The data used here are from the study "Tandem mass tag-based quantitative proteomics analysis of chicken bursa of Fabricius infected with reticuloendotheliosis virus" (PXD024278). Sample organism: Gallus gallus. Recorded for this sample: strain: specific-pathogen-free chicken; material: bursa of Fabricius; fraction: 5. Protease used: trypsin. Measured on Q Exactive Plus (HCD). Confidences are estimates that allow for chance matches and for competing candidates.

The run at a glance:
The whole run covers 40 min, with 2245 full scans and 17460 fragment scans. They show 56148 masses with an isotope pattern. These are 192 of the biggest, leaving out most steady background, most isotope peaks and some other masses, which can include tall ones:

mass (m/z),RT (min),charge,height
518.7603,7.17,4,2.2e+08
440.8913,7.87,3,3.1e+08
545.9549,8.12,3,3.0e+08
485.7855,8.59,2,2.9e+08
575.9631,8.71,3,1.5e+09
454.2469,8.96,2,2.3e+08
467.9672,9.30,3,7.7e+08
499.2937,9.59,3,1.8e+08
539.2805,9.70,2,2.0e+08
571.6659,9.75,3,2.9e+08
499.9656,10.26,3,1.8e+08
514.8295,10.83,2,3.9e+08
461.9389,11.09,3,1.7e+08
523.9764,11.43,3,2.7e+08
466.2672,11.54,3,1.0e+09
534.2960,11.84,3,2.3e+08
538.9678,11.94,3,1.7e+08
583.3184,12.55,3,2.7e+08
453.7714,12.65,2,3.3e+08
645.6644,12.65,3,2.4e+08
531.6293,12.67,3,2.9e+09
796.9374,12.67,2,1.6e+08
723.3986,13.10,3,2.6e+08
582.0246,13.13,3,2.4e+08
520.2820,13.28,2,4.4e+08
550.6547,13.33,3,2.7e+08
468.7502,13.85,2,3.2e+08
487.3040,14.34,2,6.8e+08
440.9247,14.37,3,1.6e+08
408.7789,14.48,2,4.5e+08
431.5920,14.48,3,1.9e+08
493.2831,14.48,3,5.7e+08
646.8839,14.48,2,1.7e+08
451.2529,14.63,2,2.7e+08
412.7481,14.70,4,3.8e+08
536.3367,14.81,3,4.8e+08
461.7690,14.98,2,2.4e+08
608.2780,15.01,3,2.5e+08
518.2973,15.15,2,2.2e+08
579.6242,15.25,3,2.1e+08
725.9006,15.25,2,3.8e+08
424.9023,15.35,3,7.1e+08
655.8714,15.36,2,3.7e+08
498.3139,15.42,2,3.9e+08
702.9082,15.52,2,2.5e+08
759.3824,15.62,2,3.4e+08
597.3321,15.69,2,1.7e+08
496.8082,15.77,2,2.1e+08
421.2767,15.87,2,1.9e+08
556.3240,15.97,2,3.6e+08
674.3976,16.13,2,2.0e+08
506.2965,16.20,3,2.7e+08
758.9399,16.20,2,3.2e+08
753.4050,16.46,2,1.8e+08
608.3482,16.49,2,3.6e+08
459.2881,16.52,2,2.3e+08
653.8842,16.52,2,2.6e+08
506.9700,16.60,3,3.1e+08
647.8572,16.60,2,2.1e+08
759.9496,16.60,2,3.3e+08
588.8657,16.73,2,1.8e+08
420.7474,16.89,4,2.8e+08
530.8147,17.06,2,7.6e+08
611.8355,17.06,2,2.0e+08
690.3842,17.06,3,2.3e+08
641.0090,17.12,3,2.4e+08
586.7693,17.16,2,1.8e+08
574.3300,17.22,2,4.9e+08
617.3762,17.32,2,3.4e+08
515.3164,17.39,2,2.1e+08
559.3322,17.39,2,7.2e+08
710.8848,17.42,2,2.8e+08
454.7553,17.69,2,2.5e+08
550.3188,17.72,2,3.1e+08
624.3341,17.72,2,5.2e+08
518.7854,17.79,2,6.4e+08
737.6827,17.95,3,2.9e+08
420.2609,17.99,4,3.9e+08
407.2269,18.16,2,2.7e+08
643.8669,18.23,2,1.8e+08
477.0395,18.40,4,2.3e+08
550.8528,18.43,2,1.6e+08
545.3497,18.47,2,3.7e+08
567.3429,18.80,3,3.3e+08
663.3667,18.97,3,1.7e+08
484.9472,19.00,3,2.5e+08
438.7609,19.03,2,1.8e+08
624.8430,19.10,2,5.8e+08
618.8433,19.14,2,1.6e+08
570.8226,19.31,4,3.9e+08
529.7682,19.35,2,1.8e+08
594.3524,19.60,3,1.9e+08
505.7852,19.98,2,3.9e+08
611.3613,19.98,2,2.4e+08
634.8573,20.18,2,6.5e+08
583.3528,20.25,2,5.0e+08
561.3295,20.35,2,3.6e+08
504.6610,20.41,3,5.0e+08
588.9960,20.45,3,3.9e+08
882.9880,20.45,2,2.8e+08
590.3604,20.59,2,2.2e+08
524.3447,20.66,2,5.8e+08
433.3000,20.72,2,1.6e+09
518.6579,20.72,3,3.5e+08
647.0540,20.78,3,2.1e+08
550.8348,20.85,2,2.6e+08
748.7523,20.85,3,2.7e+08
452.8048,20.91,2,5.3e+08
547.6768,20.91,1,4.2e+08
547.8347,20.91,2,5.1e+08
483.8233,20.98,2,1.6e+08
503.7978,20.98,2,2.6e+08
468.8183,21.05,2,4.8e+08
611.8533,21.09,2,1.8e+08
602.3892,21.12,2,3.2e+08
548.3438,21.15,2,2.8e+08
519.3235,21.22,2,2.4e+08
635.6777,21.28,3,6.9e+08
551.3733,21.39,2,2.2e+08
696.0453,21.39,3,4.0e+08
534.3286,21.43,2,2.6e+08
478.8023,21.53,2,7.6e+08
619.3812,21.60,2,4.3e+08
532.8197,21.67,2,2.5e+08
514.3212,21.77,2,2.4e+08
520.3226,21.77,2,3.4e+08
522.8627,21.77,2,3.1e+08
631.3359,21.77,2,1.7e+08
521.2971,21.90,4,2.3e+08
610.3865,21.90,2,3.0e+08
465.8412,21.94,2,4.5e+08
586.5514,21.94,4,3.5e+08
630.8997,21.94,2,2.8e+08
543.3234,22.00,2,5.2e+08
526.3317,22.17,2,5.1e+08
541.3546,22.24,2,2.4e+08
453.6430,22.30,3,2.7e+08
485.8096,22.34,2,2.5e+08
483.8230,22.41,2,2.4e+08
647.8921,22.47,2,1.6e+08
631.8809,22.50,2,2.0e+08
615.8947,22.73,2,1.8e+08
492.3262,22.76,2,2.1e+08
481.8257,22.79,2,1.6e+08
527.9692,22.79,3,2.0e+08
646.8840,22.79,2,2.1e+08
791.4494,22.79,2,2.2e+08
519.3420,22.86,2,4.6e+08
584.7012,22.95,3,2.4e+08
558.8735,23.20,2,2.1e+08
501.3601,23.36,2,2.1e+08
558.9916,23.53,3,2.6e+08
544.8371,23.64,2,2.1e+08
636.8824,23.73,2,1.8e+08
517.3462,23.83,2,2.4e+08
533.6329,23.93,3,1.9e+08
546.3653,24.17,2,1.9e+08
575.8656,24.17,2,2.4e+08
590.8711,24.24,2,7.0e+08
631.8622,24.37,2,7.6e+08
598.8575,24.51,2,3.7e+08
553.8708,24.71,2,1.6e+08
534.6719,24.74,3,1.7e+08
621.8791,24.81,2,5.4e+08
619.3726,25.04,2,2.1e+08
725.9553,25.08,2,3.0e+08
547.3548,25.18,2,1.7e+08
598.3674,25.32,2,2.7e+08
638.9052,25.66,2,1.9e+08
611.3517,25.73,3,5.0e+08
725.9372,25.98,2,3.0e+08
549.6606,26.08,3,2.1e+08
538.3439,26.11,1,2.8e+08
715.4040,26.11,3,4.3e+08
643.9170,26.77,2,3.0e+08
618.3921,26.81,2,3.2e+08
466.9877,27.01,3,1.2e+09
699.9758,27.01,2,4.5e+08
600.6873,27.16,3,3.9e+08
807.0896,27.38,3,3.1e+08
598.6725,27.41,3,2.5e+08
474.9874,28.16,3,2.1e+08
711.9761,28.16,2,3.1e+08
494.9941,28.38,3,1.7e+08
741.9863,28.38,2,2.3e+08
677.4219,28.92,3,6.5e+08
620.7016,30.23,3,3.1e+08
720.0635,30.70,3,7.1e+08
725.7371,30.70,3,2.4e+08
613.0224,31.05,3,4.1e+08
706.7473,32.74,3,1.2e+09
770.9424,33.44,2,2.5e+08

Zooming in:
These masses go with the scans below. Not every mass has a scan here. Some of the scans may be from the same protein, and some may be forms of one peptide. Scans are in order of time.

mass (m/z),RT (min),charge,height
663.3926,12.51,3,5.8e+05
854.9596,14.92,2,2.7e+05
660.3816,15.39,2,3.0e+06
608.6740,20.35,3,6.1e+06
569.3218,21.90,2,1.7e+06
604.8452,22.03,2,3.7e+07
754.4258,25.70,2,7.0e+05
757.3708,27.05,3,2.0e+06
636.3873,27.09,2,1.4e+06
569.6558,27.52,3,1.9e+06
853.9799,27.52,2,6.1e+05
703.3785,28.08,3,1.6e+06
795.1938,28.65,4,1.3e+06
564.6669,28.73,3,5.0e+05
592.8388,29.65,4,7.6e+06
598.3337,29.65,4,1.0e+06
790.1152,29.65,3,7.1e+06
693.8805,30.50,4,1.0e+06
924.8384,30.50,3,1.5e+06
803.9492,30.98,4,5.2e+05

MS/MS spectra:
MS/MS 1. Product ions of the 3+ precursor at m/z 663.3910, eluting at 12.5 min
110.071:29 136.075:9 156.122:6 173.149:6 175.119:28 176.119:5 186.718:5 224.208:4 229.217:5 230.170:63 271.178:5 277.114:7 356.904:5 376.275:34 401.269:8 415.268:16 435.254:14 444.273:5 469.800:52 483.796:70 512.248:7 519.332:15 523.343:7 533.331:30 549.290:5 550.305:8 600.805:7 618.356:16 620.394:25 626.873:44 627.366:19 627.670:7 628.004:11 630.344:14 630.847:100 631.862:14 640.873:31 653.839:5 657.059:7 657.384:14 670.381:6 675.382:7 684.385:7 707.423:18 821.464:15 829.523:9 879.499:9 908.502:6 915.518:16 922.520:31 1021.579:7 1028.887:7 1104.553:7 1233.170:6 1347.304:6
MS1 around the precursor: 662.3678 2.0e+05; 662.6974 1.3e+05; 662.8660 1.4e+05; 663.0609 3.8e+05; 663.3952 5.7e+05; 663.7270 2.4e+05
Hits:
1. [TMT6plex]-K[TMT6plex]GGQHVTNSPFK[TMT6plex] via the M+1 peak, good, 90%
Peak assignments: 110.071 = imm(H) | 230.170 = tag ion | 376.275 = y1 | 415.268 = b4²⁺ | 483.796 = b5²⁺ | 523.343 = y2 | 533.331 = b6²⁺ | 620.394 = y3 | 631.862 = b8-H2O²⁺ | 640.873 = b8²⁺ | 657.059 = parent-H2O³⁺ | 657.384 = parent-NH3³⁺ | 675.382 = b9-H2O²⁺ | 684.385 = b9²⁺ | 707.423 = y4 | 821.464 = y5 | 829.523 = b4 | 922.520 = y6 | 1021.579 = y7

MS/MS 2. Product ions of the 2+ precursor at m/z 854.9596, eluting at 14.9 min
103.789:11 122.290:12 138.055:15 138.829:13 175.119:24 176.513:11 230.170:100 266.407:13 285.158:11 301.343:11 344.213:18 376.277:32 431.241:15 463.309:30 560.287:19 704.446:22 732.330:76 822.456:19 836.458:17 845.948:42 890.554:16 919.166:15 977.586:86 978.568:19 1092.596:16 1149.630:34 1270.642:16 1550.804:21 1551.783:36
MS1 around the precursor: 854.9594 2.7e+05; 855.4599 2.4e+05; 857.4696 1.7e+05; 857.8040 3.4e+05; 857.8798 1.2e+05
Hits:
1. [TMT6plex]-NSEGN[Deamidated]SSVQLSK[TMT6plex], firm, 99%
Peak assignments: 230.170 = tag ion | 344.213 = b1 | 376.277 = y1 | 431.241 = b2 | 463.309 = y2 | 560.287 = b3 | 704.446 = y4 | 732.330 = b5 | 845.948 = parent-H2O²⁺ | 890.554 = y6 | 977.586 = y7 | 1092.596 = y8 | 1149.630 = y9

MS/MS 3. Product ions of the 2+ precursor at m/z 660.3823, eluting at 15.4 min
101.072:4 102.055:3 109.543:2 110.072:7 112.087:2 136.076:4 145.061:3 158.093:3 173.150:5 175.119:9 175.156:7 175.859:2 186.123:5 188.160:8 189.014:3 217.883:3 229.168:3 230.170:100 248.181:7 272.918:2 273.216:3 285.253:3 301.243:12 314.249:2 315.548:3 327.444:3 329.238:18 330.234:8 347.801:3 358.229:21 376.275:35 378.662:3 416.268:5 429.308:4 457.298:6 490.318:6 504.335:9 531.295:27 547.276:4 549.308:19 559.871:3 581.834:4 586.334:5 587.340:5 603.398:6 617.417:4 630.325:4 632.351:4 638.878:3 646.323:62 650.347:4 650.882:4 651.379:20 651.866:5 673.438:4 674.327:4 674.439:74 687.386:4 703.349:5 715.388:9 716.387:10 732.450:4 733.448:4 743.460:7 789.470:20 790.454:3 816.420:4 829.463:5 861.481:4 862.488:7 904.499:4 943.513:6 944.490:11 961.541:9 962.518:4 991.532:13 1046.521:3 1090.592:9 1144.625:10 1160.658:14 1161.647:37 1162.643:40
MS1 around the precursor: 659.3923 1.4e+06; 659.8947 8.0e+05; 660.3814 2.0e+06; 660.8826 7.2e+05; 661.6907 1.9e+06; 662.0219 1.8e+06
Hits:
1. [TMT6plex]-VSDN[Deamidated]GLQK[TMT6plex], firm, 99%
Peak assignments: 101.072 = imm(Q) | 230.170 = tag ion | 301.243 = a1 | 329.238 = b1 | 376.275 = y1 | 416.268 = b2 | 504.335 = y2 | 531.295 = b3 | 617.417 = y3 | 646.323 = b4 | 651.379 = parent-H2O²⁺ | 651.866 = parent-NH3²⁺ | 674.439 = y4 | 703.349 = b5 | 789.470 = y5 | 816.420 = b6 | 904.499 = y6 | 944.490 = b7 | 991.532 = y7

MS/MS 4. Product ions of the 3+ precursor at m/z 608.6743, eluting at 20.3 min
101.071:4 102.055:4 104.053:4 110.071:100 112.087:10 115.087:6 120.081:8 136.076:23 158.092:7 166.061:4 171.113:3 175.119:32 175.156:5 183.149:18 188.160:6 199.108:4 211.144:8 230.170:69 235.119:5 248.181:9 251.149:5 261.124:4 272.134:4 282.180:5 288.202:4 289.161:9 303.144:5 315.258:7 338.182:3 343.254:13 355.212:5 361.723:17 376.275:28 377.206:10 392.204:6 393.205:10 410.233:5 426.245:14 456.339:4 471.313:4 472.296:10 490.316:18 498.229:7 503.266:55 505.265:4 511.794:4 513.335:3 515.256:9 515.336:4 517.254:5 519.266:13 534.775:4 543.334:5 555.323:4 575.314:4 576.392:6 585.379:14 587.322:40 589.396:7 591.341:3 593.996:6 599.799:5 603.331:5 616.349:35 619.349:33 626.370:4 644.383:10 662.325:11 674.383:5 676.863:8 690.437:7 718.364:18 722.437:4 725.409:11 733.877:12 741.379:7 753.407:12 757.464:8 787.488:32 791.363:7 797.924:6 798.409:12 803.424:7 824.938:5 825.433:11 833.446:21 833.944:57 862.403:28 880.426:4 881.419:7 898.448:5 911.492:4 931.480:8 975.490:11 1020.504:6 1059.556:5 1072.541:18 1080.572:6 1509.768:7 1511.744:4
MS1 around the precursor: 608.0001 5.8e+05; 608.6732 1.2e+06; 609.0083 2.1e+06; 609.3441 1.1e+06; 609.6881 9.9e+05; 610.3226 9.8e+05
Hits:
1. [TMT6plex]-LEDMYRPTVNK[TMT6plex], firm, 99%
Peak assignments: 102.055 = imm(E) | 104.053 = imm(M) | 112.087 = imm(R-NH3) | 136.076 = imm(Y) | 230.170 = tag ion | 315.258 = a1 | 343.254 = b1 | 376.275 = y1 | 472.296 = b2 | 490.316 = y2 | 519.266 = b6²⁺ | 587.322 = b3 | 619.349 = y8²⁺ | 676.863 = y9²⁺ | 690.437 = y4 | 718.364 = b4 | 741.379 = y10²⁺ | 787.488 = y5 | 881.419 = b5 | 1020.504 = b6-NH3

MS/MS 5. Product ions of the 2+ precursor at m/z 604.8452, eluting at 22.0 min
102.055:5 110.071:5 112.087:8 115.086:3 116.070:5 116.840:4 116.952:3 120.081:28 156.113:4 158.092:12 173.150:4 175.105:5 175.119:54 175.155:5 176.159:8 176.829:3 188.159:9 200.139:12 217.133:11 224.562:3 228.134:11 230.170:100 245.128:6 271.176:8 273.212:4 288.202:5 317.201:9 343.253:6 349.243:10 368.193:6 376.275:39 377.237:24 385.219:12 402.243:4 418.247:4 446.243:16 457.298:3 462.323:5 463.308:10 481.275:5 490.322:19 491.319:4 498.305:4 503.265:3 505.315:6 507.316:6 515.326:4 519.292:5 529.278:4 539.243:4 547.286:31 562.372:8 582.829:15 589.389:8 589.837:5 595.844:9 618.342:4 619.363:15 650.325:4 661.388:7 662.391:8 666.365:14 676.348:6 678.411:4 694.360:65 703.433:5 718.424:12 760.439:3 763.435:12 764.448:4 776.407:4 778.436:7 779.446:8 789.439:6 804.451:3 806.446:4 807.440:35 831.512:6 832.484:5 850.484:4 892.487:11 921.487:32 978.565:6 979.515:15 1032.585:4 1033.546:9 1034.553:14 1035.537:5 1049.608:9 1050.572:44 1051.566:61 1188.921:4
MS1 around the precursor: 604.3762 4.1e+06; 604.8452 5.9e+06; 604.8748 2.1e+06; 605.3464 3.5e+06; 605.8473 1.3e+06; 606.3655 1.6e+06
Hits:
1. [TMT6plex]-SETFINLR, firm, 99%
Peak assignments: 102.055 = imm(E) | 112.087 = imm(R-NH3) | 120.081 = imm(F) | 158.092 = y1-NH3 | 175.119 = y1 | 230.170 = tag ion | 271.176 = y2-NH3 | 288.202 = y2 | 317.201 = b1 | 385.219 = y3-NH3 | 402.243 = y3 | 418.247 = a2 | 446.243 = b2 | 498.305 = y4-NH3 | 515.326 = y4 | 519.292 = a3 | 529.278 = b3-H2O | 547.286 = b3 | 595.844 = parent-H2O²⁺ | 662.391 = y5 | 666.365 = a4 | 676.348 = b4-H2O | 694.360 = b4 | 763.435 = y6 | 779.446 = a5 | 789.439 = b5-H2O | 807.440 = b5 | 892.487 = y7 | 921.487 = b6 | 1034.553 = b7

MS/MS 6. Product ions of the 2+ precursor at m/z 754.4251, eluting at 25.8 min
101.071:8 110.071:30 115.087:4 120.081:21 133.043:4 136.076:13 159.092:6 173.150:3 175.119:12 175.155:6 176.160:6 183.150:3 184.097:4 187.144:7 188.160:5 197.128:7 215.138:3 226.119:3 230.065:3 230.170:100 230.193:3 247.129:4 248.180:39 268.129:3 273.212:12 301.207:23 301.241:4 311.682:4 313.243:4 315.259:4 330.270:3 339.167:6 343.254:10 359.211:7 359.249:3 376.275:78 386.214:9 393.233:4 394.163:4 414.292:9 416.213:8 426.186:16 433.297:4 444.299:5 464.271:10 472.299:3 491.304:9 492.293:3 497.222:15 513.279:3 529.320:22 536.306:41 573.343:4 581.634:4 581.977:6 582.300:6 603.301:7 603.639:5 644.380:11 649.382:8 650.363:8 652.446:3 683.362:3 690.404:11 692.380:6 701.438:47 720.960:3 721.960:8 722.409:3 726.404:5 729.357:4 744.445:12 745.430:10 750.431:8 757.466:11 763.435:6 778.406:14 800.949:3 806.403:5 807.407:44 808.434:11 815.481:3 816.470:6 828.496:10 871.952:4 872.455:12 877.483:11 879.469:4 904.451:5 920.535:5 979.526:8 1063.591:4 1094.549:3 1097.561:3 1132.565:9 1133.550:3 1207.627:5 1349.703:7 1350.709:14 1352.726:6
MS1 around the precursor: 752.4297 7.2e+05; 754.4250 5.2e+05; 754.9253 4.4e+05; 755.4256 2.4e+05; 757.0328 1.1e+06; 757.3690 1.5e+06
Hits:
1. [TMT6plex]-AIDYDPLDK[TMT6plex], firm, 99%
Peak assignments: 136.076 = imm(Y) | 230.170 = tag ion | 273.212 = a1 | 301.207 = b1 | 359.249 = y1-NH3 | 376.275 = y1 | 414.292 = b2 | 491.304 = y2 | 529.320 = b3 | 692.380 = b4 | 701.438 = y4 | 745.430 = parent-H2O²⁺ | 807.407 = b5 | 816.470 = y5 | 904.451 = b6 | 979.526 = y6 | 1094.549 = y7 | 1132.565 = b8 | 1207.627 = y8

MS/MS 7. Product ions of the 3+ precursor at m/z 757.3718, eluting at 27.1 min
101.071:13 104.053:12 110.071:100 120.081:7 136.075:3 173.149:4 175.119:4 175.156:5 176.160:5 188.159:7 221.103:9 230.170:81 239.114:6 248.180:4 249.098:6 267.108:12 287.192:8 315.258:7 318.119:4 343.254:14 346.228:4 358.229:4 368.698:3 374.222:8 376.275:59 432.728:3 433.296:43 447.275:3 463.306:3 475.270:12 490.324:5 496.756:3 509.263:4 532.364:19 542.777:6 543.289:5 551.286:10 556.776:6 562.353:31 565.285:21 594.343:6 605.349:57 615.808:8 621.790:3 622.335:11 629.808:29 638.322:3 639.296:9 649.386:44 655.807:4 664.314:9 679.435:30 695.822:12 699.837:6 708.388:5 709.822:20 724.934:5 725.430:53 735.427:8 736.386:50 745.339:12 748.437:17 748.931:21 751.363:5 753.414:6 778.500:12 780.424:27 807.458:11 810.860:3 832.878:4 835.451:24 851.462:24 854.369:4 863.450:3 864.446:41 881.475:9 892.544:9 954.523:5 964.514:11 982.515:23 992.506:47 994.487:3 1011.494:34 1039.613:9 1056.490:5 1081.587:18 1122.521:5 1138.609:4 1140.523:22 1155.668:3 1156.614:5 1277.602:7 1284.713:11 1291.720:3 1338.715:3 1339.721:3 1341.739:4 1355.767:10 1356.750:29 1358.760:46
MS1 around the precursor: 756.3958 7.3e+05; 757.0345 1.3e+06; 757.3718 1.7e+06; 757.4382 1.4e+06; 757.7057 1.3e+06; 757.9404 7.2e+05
Hits:
1. [TMT6plex]-LFDMQQHEC[Carbamidomethyl]AMSWK[TMT6plex] via the M+1 peak, firm, 99%
Peak assignments: 101.071 = imm(Q) | 104.053 = imm(M) | 110.071 = imm(H) | 120.081 = imm(F) | 230.170 = tag ion | 239.114 = int. HE-CO | 249.098 = int. HE-H2O | 267.108 = int. HE | 315.258 = a1 | 343.254 = b1 | 376.275 = y1 | 490.324 = b2 | 556.776 = b7-NH3²⁺ | 562.353 = y2 | 565.285 = b7²⁺ | 605.349 = b3 | 629.808 = b8²⁺ | 639.296 = y8²⁺ | 649.386 = y3 | 709.822 = b9²⁺ | 736.386 = b4 | 745.339 = b10²⁺ | 751.363 = parent-NH3³⁺ | 780.424 = y4 | 810.860 = b11²⁺ | 832.878 = y11²⁺ | 851.462 = y5 | 854.369 = b12²⁺ | 864.446 = b5 | 964.514 = a6 | 992.506 = b6 | 1011.494 = y6 | 1122.521 = y7-H2O | 1277.602 = y8

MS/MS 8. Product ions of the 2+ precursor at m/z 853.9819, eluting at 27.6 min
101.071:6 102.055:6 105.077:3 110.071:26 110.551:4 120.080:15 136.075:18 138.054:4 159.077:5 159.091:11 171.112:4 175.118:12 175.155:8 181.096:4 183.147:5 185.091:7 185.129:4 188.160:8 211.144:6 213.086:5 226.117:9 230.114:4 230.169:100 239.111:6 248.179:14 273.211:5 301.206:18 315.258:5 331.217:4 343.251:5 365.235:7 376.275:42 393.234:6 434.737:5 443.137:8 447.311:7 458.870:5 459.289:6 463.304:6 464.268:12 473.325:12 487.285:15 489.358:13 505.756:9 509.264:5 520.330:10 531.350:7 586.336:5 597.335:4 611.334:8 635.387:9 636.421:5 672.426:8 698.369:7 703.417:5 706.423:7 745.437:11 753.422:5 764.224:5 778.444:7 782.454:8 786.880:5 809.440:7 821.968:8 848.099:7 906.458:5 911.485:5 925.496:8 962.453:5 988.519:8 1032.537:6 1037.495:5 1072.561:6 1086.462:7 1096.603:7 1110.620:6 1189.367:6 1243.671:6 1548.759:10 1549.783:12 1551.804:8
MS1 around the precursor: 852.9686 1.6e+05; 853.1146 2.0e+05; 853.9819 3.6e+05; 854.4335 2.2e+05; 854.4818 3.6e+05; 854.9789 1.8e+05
Hits:
1. [TMT6plex]-YAFSGVAFTSAK[TMT6plex], firm, 99%
Peak assignments: 120.080 = imm(F) | 136.075 = imm(Y) | 230.169 = tag ion | 365.235 = a1 | 376.275 = y1 | 393.234 = b1 | 447.311 = y2 | 464.268 = b2 | 611.334 = b3 | 635.387 = y4 | 698.369 = b4 | 782.454 = y5 | 925.496 = b7 | 1072.561 = b8 | 1096.603 = y9 | 1243.671 = y10

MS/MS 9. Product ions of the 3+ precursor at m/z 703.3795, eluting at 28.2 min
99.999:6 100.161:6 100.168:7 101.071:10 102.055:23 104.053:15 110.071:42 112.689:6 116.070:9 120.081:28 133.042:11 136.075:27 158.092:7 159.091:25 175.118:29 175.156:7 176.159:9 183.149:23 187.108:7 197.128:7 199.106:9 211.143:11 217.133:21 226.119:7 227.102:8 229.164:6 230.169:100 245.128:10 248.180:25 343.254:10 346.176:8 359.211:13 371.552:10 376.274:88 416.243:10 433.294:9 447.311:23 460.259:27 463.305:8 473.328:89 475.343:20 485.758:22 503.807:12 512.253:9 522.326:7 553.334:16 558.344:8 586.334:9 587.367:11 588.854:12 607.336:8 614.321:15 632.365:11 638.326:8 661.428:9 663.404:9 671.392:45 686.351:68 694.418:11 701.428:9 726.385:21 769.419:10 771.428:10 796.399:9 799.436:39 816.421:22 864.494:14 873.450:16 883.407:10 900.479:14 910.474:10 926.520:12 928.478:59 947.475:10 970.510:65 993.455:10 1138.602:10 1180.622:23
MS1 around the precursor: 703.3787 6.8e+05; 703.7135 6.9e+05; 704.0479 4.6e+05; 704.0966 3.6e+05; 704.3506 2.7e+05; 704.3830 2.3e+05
Hits:
1. [TMT6plex]-ETPEIEPLPFTLAHER, firm, 99%
Peak assignments: 102.055 = imm(E) | 110.071 = imm(H) | 120.081 = imm(F) | 158.092 = y1-NH3 | 175.118 = y1 | 230.169 = tag ion | 346.176 = int. PFT | 359.211 = b1 | 460.259 = b2 | 485.758 = y8²⁺ | 512.253 = y4 | 607.336 = y5-H2O | 686.351 = b4 | 726.385 = y6 | 799.436 = b5 | 816.421 = y14-NH3²⁺ | 873.450 = y7 | 900.479 = a6 | 910.474 = b6-H2O | 928.478 = b6 | 970.510 = y8 | 1138.602 = b8

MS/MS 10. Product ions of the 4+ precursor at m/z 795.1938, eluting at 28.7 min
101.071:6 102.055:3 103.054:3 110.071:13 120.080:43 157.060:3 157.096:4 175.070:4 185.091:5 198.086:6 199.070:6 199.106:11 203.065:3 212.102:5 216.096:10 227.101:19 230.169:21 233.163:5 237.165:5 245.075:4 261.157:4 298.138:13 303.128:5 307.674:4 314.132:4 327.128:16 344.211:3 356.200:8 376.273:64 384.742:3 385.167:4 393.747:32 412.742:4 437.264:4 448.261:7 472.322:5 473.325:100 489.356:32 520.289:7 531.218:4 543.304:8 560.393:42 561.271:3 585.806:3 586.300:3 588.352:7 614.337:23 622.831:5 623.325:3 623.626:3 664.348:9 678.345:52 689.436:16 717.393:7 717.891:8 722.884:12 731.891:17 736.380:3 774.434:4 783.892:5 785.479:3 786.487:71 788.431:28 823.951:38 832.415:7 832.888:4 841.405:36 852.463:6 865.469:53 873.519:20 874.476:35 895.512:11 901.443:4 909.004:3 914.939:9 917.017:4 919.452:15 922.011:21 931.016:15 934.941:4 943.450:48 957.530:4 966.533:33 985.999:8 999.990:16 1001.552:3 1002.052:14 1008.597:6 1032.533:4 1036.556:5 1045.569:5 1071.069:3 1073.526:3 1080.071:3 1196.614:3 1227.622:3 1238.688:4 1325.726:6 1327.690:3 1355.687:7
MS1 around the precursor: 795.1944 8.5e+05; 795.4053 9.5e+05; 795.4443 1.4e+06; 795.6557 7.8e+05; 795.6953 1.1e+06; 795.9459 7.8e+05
Hits:
1. [TMT6plex]-NAQAPLALTESHLATLAASSQSPEAIK[TMT6plex], firm, 99%
Peak assignments: 101.071 = imm(Q) | 102.055 = imm(E) | 110.071 = imm(H) | 157.060 = int. SS-H2O | 157.096 = int. SP-CO | 175.070 = int. SS | 185.091 = int. SP | 198.086 = int. SQ-H2O | 199.106 = int. PE-CO | 216.096 = int. SQ | 227.101 = int. PE | 230.169 = tag ion | 298.138 = int. PEA | 303.128 = int. SSQ | 314.132 = int. SPE | 344.211 = b1 | 376.273 = y1 | 384.742 = y5-H2O²⁺ | 385.167 = int. SPEA | 393.747 = y5²⁺ | 437.264 = y6²⁺ | 489.356 = y2 | 543.304 = b3 | 560.393 = y3 | 614.337 = b4 | 689.436 = y4 | 722.884 = b12-H2O²⁺ | 731.891 = b12²⁺ | 786.487 = y5 | 788.431 = b13²⁺ | 823.951 = b14²⁺ | 865.469 = b15-H2O²⁺ | 873.519 = y6 | 874.476 = b15²⁺ | 895.512 = b7 | 922.011 = b16-H2O²⁺ | 931.016 = b16²⁺ | 957.530 = b17-H2O²⁺ | 966.533 = b17²⁺ | 1002.052 = b18²⁺ | 1008.597 = b8 | 1036.556 = b19-H2O²⁺ | 1045.569 = b19²⁺ | 1080.071 = b20-H2O²⁺ | 1238.688 = b10 | 1325.726 = b11

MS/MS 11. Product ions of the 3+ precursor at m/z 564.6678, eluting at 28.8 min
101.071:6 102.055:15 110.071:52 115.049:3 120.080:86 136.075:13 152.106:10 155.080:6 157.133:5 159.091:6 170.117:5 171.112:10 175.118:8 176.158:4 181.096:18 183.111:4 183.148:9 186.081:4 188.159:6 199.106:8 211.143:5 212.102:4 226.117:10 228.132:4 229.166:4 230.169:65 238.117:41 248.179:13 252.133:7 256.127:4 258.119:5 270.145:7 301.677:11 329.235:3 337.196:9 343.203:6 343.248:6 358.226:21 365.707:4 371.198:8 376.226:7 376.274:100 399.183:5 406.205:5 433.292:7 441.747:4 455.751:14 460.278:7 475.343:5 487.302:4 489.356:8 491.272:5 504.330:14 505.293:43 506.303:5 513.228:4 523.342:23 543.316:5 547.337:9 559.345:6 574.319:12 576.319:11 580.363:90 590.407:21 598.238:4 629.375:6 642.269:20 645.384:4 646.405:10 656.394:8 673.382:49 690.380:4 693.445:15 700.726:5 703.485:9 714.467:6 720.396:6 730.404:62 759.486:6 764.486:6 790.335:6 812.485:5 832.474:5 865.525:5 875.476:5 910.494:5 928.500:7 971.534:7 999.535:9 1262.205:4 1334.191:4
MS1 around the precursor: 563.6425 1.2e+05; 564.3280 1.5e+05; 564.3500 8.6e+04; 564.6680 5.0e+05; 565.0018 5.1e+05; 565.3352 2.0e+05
Hits:
1. [TMT6plex]-QFPAGPTALGFK[TMT6plex], firm, 99%
Peak assignments: 101.071 = imm(Q) | 120.080 = imm(F) | 155.080 = int. GP | 171.112 = int. LG | 181.096 = int. PT-H2O | 199.106 = int. PT | 226.117 = int. PAG | 230.169 = tag ion | 238.117 = int. GPT-H2O | 252.133 = int. PTA-H2O | 256.127 = int. GPT | 270.145 = int. PTA | 358.226 = b1 | 376.274 = y1 | 505.293 = b2 | 523.342 = y2 | 580.363 = y3 | 645.384 = a4 | 673.382 = b4 | 693.445 = y4 | 730.404 = b5 | 764.486 = y5 | 865.525 = y6 | 910.494 = b7-H2O | 928.500 = b7 | 999.535 = b8

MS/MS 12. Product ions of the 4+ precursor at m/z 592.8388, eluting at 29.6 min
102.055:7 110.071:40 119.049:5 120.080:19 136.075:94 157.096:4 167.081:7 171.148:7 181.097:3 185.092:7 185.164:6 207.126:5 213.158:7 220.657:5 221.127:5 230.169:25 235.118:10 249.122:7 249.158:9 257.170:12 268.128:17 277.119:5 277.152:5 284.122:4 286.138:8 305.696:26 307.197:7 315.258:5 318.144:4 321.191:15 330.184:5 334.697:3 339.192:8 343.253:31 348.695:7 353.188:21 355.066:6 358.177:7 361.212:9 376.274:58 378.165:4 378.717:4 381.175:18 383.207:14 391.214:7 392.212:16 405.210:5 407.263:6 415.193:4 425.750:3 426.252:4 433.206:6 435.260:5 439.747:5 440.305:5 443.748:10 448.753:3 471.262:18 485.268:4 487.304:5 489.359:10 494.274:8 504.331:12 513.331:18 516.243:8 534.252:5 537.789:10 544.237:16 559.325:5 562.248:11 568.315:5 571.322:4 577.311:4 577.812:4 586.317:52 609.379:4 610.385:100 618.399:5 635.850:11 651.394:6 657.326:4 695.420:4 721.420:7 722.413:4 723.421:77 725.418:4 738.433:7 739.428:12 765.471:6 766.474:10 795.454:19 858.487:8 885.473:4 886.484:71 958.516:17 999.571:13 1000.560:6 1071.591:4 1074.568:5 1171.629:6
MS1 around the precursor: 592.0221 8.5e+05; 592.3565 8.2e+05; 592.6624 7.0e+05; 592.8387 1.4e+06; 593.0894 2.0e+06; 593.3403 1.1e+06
Hits:
1. [TMT6plex]-LPPGEYIVVPSTFEPHK[TMT6plex], firm, 99%
Peak assignments: 102.055 = imm(E) | 110.071 = imm(H) | 120.080 = imm(F) | 136.075 = imm(Y) | 157.096 = int. PS-CO | 167.081 = int. PS-H2O | 185.092 = int. PS | 185.164 = int. IV-CO | 213.158 = int. IV | 221.127 = int. TF-CO | 230.169 = tag ion | 235.118 = int. PH | 249.122 = int. TF | 249.158 = int. YI-CO | 257.170 = y2²⁺ | 268.128 = int. PST-H2O | 277.119 = int. FE | 277.152 = int. YI | 284.122 = int. PGE | 286.138 = int. PST | 305.696 = y3²⁺ | 315.258 = a1 | 343.253 = b1 | 361.212 = y4-H2O²⁺ | 376.274 = y1 | 378.165 = int. TFE | 381.175 = int. PPGE | 391.214 = y8³⁺ | 433.206 = int. PSTF | 440.305 = b2 | 443.748 = y5²⁺ | 485.268 = y6-H2O²⁺ | 494.274 = y6²⁺ | 513.331 = y2 | 537.789 = y7²⁺ | 544.237 = int. PPGEY | 562.248 = int. PSTFE | 577.311 = y8-H2O²⁺ | 577.812 = y8-H2O²⁺ M+1 | 586.317 = y8²⁺ | 610.385 = y3 | 635.850 = y9²⁺ | 657.326 = int. PPGEYI | 721.420 = y4-H2O | 723.421 = b5 | 739.428 = y4 | 858.487 = a6 | 886.484 = b6 | 999.571 = b7 | 1074.568 = y7 | 1171.629 = y8

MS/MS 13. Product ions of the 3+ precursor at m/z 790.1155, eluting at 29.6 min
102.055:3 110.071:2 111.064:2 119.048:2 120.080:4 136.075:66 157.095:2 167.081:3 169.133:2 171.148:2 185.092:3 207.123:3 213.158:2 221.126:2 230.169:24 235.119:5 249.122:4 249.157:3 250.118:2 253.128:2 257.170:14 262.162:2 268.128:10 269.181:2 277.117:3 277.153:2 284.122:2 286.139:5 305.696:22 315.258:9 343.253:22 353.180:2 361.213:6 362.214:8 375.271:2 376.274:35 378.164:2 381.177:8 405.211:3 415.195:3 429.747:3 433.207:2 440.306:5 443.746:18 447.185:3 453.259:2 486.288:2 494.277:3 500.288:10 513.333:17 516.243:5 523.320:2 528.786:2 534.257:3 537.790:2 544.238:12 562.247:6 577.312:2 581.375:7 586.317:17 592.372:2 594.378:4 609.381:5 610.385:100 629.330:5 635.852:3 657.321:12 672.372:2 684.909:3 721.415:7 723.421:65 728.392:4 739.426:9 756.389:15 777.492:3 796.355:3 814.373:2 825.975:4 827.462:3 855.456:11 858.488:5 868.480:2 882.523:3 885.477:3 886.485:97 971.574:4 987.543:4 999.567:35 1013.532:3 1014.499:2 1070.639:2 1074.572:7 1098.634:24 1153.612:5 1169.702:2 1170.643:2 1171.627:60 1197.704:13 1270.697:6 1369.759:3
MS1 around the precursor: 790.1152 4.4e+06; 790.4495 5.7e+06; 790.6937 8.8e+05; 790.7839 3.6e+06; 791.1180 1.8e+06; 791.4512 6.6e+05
Same neutral mass as scan 12, in a different charge state and at about the same time. The peaks in common include that scan's y3²⁺, y4, y6²⁺, y7, y7²⁺, y8, y8²⁺ and y9²⁺.
Hits:
1. [TMT6plex]-LPPGEYIVVPSTFEPHK[TMT6plex], good, 95%
Peak assignments: 102.055 = imm(E) | 110.071 = imm(H) | 120.080 = imm(F) | 136.075 = imm(Y) | 157.095 = int. PS-CO | 167.081 = int. PS-H2O | 185.092 = int. PS | 207.123 = int. PH-CO | 213.158 = int. IV | 221.126 = int. TF-CO | 230.169 = tag ion | 235.119 = int. PH | 249.122 = int. TF | 249.157 = int. YI-CO | 257.170 = y2²⁺ | 268.128 = int. PST-H2O | 277.117 = int. FE | 277.153 = int. YI | 284.122 = int. PGE | 286.139 = int. PST | 305.696 = y3²⁺ | 315.258 = a1 | 343.253 = b1 | 361.213 = y4-H2O²⁺ | 376.274 = y1 | 378.164 = int. TFE | 381.177 = int. PPGE | 433.207 = int. PSTF | 440.306 = b2 | 447.185 = int. PGEY | 494.277 = y6²⁺ | 513.333 = y2 | 528.786 = y7-H2O²⁺ | 537.790 = y7²⁺ | 544.238 = int. PPGEY | 562.247 = int. PSTFE | 577.312 = y8-H2O²⁺ | 586.317 = y8²⁺ | 592.372 = y3-H2O | 594.378 = b4 | 610.385 = y3 | 635.852 = y9²⁺ | 657.321 = int. PPGEYI | 721.415 = y4-H2O | 723.421 = b5 | 739.426 = y4 | 858.488 = a6 | 868.480 = b6-H2O | 886.485 = b6 | 971.574 = a7 | 987.543 = y6 | 999.567 = b7 | 1070.639 = a8 | 1074.572 = y7 | 1098.634 = b8 | 1153.612 = y8-H2O | 1169.702 = a9 | 1171.627 = y8 | 1197.704 = b9 | 1270.697 = y9 | 1369.759 = y10

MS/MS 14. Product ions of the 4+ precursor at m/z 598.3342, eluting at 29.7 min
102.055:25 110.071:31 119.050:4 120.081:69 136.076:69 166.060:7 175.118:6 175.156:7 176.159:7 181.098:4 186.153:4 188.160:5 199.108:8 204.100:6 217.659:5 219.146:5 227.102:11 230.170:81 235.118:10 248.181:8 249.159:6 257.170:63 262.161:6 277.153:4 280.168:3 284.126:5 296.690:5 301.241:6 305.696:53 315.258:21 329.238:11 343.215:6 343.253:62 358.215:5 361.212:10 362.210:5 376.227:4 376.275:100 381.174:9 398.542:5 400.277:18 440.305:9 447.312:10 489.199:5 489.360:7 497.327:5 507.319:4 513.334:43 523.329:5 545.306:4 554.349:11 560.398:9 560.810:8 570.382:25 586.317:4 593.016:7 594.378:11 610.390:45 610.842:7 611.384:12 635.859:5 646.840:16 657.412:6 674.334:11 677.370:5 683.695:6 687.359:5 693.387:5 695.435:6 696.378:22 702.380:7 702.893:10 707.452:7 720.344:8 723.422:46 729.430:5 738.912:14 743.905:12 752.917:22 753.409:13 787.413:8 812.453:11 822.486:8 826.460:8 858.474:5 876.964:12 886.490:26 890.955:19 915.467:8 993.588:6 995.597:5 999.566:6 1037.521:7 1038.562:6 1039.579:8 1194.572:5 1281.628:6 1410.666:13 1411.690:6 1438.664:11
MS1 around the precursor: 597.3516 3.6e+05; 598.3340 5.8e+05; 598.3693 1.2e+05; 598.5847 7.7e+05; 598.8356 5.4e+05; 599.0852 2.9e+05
Relative to scan 12, the neutral mass is about 21.98 Da heavier. Shared peaks include scan 12's b5, b6, b7, y1, y2, y2²⁺, y3 and y3²⁺. Moved by the same mass, divided by the ion's charge: that scan's y8³⁺ to 398.542, y9²⁺ to 646.840.
Hits:
1. [TMT6plex]-LPPGEYIVVPSTFEPHK[TMT6plex], carrying a sodium ion in place of a proton (+21.982 Da) at an undetermined site, good, 90%
Peak assignments: 102.055 = imm(E) | 110.071 = imm(H) | 120.081 = imm(F) | 136.076 = imm(Y) | 230.170 = tag ion | 235.118 = int. PH | 249.159 = int. YI-CO | 257.170 = y2²⁺ | 277.153 = int. YI | 305.696 = y3²⁺ | 315.258 = a1 | 343.253 = b1 | 376.275 = y1 | 381.174 = int. PPGE | 398.542 = y8³⁺ | 440.305 = b2 | 513.334 = y2 | 594.378 = b4 | 610.390 = y3 | 646.840 = y9²⁺ | 696.378 = y10²⁺ | 723.422 = b5 | 743.905 = y11-H2O²⁺ | 752.917 = y11²⁺ | 886.490 = b6 | 999.566 = b7

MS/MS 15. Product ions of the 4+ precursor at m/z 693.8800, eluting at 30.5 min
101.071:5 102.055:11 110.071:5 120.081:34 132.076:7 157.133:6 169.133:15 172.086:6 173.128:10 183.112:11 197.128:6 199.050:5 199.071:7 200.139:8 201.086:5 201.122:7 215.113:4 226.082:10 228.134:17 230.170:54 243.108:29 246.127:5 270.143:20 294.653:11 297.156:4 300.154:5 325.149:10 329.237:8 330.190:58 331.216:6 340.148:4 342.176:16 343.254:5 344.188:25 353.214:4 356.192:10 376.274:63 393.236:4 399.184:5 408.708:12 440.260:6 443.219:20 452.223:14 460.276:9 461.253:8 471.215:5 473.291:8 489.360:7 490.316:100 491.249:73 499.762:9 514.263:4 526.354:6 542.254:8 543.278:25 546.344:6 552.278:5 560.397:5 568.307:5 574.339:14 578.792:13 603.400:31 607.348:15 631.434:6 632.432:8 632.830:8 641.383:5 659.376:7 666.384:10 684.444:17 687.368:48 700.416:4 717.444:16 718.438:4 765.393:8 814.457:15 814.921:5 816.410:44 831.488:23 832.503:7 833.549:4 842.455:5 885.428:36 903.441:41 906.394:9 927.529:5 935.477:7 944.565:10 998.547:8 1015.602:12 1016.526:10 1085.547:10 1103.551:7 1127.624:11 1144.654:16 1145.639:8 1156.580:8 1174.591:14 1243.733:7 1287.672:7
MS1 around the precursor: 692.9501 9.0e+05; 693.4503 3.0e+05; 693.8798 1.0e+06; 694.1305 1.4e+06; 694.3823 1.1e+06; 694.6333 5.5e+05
Hits:
1. [TMT6plex]-TC[Carbamidomethyl]PVESLSAINQVEALNNLNK[TMT6plex], firm, 99%
Peak assignments: 101.071 = imm(Q) | 102.055 = imm(E) | 169.133 = int. PV-CO | 173.128 = int. SL-CO | 183.112 = int. SL-H2O | 197.128 = int. PV | 200.139 = int. IN-CO | 201.086 = int. EA | 201.122 = int. SL | 215.113 = int. NQ-CO | 228.134 = int. IN | 230.170 = tag ion | 243.108 = int. NQ | 300.154 = int. VEA | 331.216 = b1 | 342.176 = int. NQV | 356.192 = int. INQ | 376.274 = y1 | 471.215 = int. NQVE | 473.291 = y2-NH3 | 490.316 = y2 | 491.249 = b2 | 603.400 = y3 | 659.376 = a4 | 687.368 = b4 | 700.416 = y4-NH3 | 717.444 = y4 | 814.457 = y5-NH3 | 816.410 = b5 | 831.488 = y5 | 885.428 = b6-H2O | 903.441 = b6 | 944.565 = y6 | 1015.602 = y7 | 1016.526 = b7 | 1085.547 = b8-H2O | 1103.551 = b8 | 1127.624 = y8-NH3 | 1144.654 = y8 | 1156.580 = b9-H2O | 1174.591 = b9 | 1243.733 = y9 | 1287.672 = b10

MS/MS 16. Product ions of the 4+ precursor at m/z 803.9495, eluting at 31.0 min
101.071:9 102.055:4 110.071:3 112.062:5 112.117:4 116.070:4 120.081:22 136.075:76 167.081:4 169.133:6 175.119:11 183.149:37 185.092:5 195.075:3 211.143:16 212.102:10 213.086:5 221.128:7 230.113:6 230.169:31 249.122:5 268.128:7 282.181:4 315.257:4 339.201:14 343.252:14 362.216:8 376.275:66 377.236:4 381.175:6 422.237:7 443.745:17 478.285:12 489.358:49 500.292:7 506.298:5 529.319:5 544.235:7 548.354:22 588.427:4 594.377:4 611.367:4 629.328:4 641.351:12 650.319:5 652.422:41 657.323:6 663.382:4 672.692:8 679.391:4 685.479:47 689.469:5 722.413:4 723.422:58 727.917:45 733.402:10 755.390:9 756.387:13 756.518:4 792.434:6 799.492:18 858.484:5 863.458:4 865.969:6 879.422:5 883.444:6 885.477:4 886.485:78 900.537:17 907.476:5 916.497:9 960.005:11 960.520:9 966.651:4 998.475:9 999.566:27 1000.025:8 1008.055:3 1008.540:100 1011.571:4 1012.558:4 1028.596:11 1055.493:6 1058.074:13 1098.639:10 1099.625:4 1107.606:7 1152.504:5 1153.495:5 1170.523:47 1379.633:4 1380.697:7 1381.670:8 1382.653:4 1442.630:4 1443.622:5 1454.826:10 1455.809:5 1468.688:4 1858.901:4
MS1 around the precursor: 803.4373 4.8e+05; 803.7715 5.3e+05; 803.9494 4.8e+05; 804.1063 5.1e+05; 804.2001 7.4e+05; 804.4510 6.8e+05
Compared with scan 12, this peptide measures about 844.44 Da heavier. Shared peaks include that scan's b1, b5, b6 and b7. Shifted by that mass, divided by the ion's charge: that scan's y2²⁺ to 679.391 (y9²⁺ here), y3 to 1454.826 (y10 here), y3²⁺ to 727.917 (y10²⁺ here), y5²⁺ to 865.969 (y12²⁺ here), y6²⁺ to 916.497 (y13²⁺ here).
Hits:
1. [TMT6plex]-LPPGEYIVVPSTFEPHK[TMT6plex]EADFILR, firm, 99%
Peak assignments: 102.055 = imm(E) | 110.071 = imm(H) | 120.081 = imm(F) | 136.075 = imm(Y) | 167.081 = int. PS-H2O | 175.119 = y1 | 185.092 = int. PS | 221.128 = int. TF-CO | 230.169 = tag ion | 249.122 = int. TF | 315.257 = a1 | 343.252 = b1 | 381.175 = int. PPGE | 544.235 = int. PPGEY | 548.354 = y4 | 594.377 = b4 | 657.323 = int. PPGEYI | 663.382 = y5 | 672.692 = y15³⁺ | 679.391 = y9²⁺ | 723.422 = b5 | 727.917 = y10²⁺ | 792.434 = y11²⁺ | 858.484 = a6 | 863.458 = y7 | 865.969 = y12²⁺ | 886.485 = b6 | 907.476 = int. PHK[TMT6plex]EAD | 916.497 = y13²⁺ | 960.005 = y14²⁺ | 999.566 = b7 | 1000.025 = y15-NH3²⁺ | 1008.540 = y15²⁺ | 1058.074 = y16²⁺ | 1098.639 = b8 | 1107.606 = y17²⁺ | 1454.826 = y10
Apparently also in the isolation window: [TMT6plex]-M[Oxidation]LC[Carbamidomethyl]TQEETFGPLAPVIK[TMT6plex] (3+), giving 376.275 = y1 | 489.358 = y2 | 588.427 = y3 | 650.319 = b3 | 685.479 = y4 | 756.518 = y5 | 879.422 = b5 | 966.651 = y7

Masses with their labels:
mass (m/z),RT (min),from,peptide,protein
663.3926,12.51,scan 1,[TMT6plex]-K[TMT6plex]GGQHVTNSPFK[TMT6plex] via the M+1 peak,CgABP260 (Q90WF0)
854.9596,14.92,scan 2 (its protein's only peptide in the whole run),[TMT6plex]-NSEGN[Deamidated]SSVQLSK[TMT6plex],ZC2HC1A (rests on one peptide)
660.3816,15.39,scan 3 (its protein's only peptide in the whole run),[TMT6plex]-VSDN[Deamidated]GLQK[TMT6plex],HK2 (rests on one peptide)
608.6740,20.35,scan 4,[TMT6plex]-LEDMYRPTVNK[TMT6plex],WDR91
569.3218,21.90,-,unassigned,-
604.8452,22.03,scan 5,[TMT6plex]-SETFINLR,Calpain-1 catalytic subunit (P00789)
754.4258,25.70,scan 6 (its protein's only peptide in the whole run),[TMT6plex]-AIDYDPLDK[TMT6plex],Low-density lipoprotein receptor-related protein (Q5ZKF9) (rests on one peptide)
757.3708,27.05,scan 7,[TMT6plex]-LFDMQQHEC[Carbamidomethyl]AMSWK[TMT6plex] via the M+1 peak,WDR91
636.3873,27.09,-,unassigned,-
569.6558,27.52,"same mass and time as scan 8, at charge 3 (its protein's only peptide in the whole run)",[TMT6plex]-YAFSGVAFTSAK[TMT6plex],DTYMK (rests on one peptide)
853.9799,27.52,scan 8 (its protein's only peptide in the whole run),[TMT6plex]-YAFSGVAFTSAK[TMT6plex],DTYMK (rests on one peptide)
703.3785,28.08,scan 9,[TMT6plex]-ETPEIEPLPFTLAHER,BIRC6
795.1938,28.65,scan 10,[TMT6plex]-NAQAPLALTESHLATLAASSQSPEAIK[TMT6plex],BIRC6
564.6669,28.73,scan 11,[TMT6plex]-QFPAGPTALGFK[TMT6plex],Calpain-1 catalytic subunit (P00789)
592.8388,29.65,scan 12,[TMT6plex]-LPPGEYIVVPSTFEPHK[TMT6plex],Calpain-1 catalytic subunit (P00789)
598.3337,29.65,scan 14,"[TMT6plex]-LPPGEYIVVPSTFEPHK[TMT6plex] plus a sodium ion in place of a proton (+21.982 Da), site not determined",Calpain-1 catalytic subunit (P00789)
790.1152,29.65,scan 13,[TMT6plex]-LPPGEYIVVPSTFEPHK[TMT6plex],Calpain-1 catalytic subunit (P00789)
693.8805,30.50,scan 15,[TMT6plex]-TC[Carbamidomethyl]PVESLSAINQVEALNNLNK[TMT6plex],BIRC6
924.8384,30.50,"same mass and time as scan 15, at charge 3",[TMT6plex]-TC[Carbamidomethyl]PVESLSAINQVEALNNLNK[TMT6plex],BIRC6
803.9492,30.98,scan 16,[TMT6plex]-LPPGEYIVVPSTFEPHK[TMT6plex]EADFILR,Calpain-1 catalytic subunit (P00789)

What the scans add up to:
- Scans 4 and 7: 2 peptides of WD repeat-containing protein 91 (WDR91, Q5ZLL7). These scans cover residues 76-86 and 592-605 of its 751 residues.
- Scans 5, 11, 12, 13, 14 and 16: 4 peptides of Calpain-1 catalytic subunit (P00789). These scans cover residues 53-64, 465-472 and 480-503 of its 705 residues.
- Scans 9, 10 and 15: 3 peptides of Dual E2 ubiquitin-conjugating enzyme/E3 ubiquitin-protein ligase BIRC6 (BIRC6, A0A8V0XP61). These scans cover residues 494-514, 2081-2096 and 3367-3393 of its 4626 residues.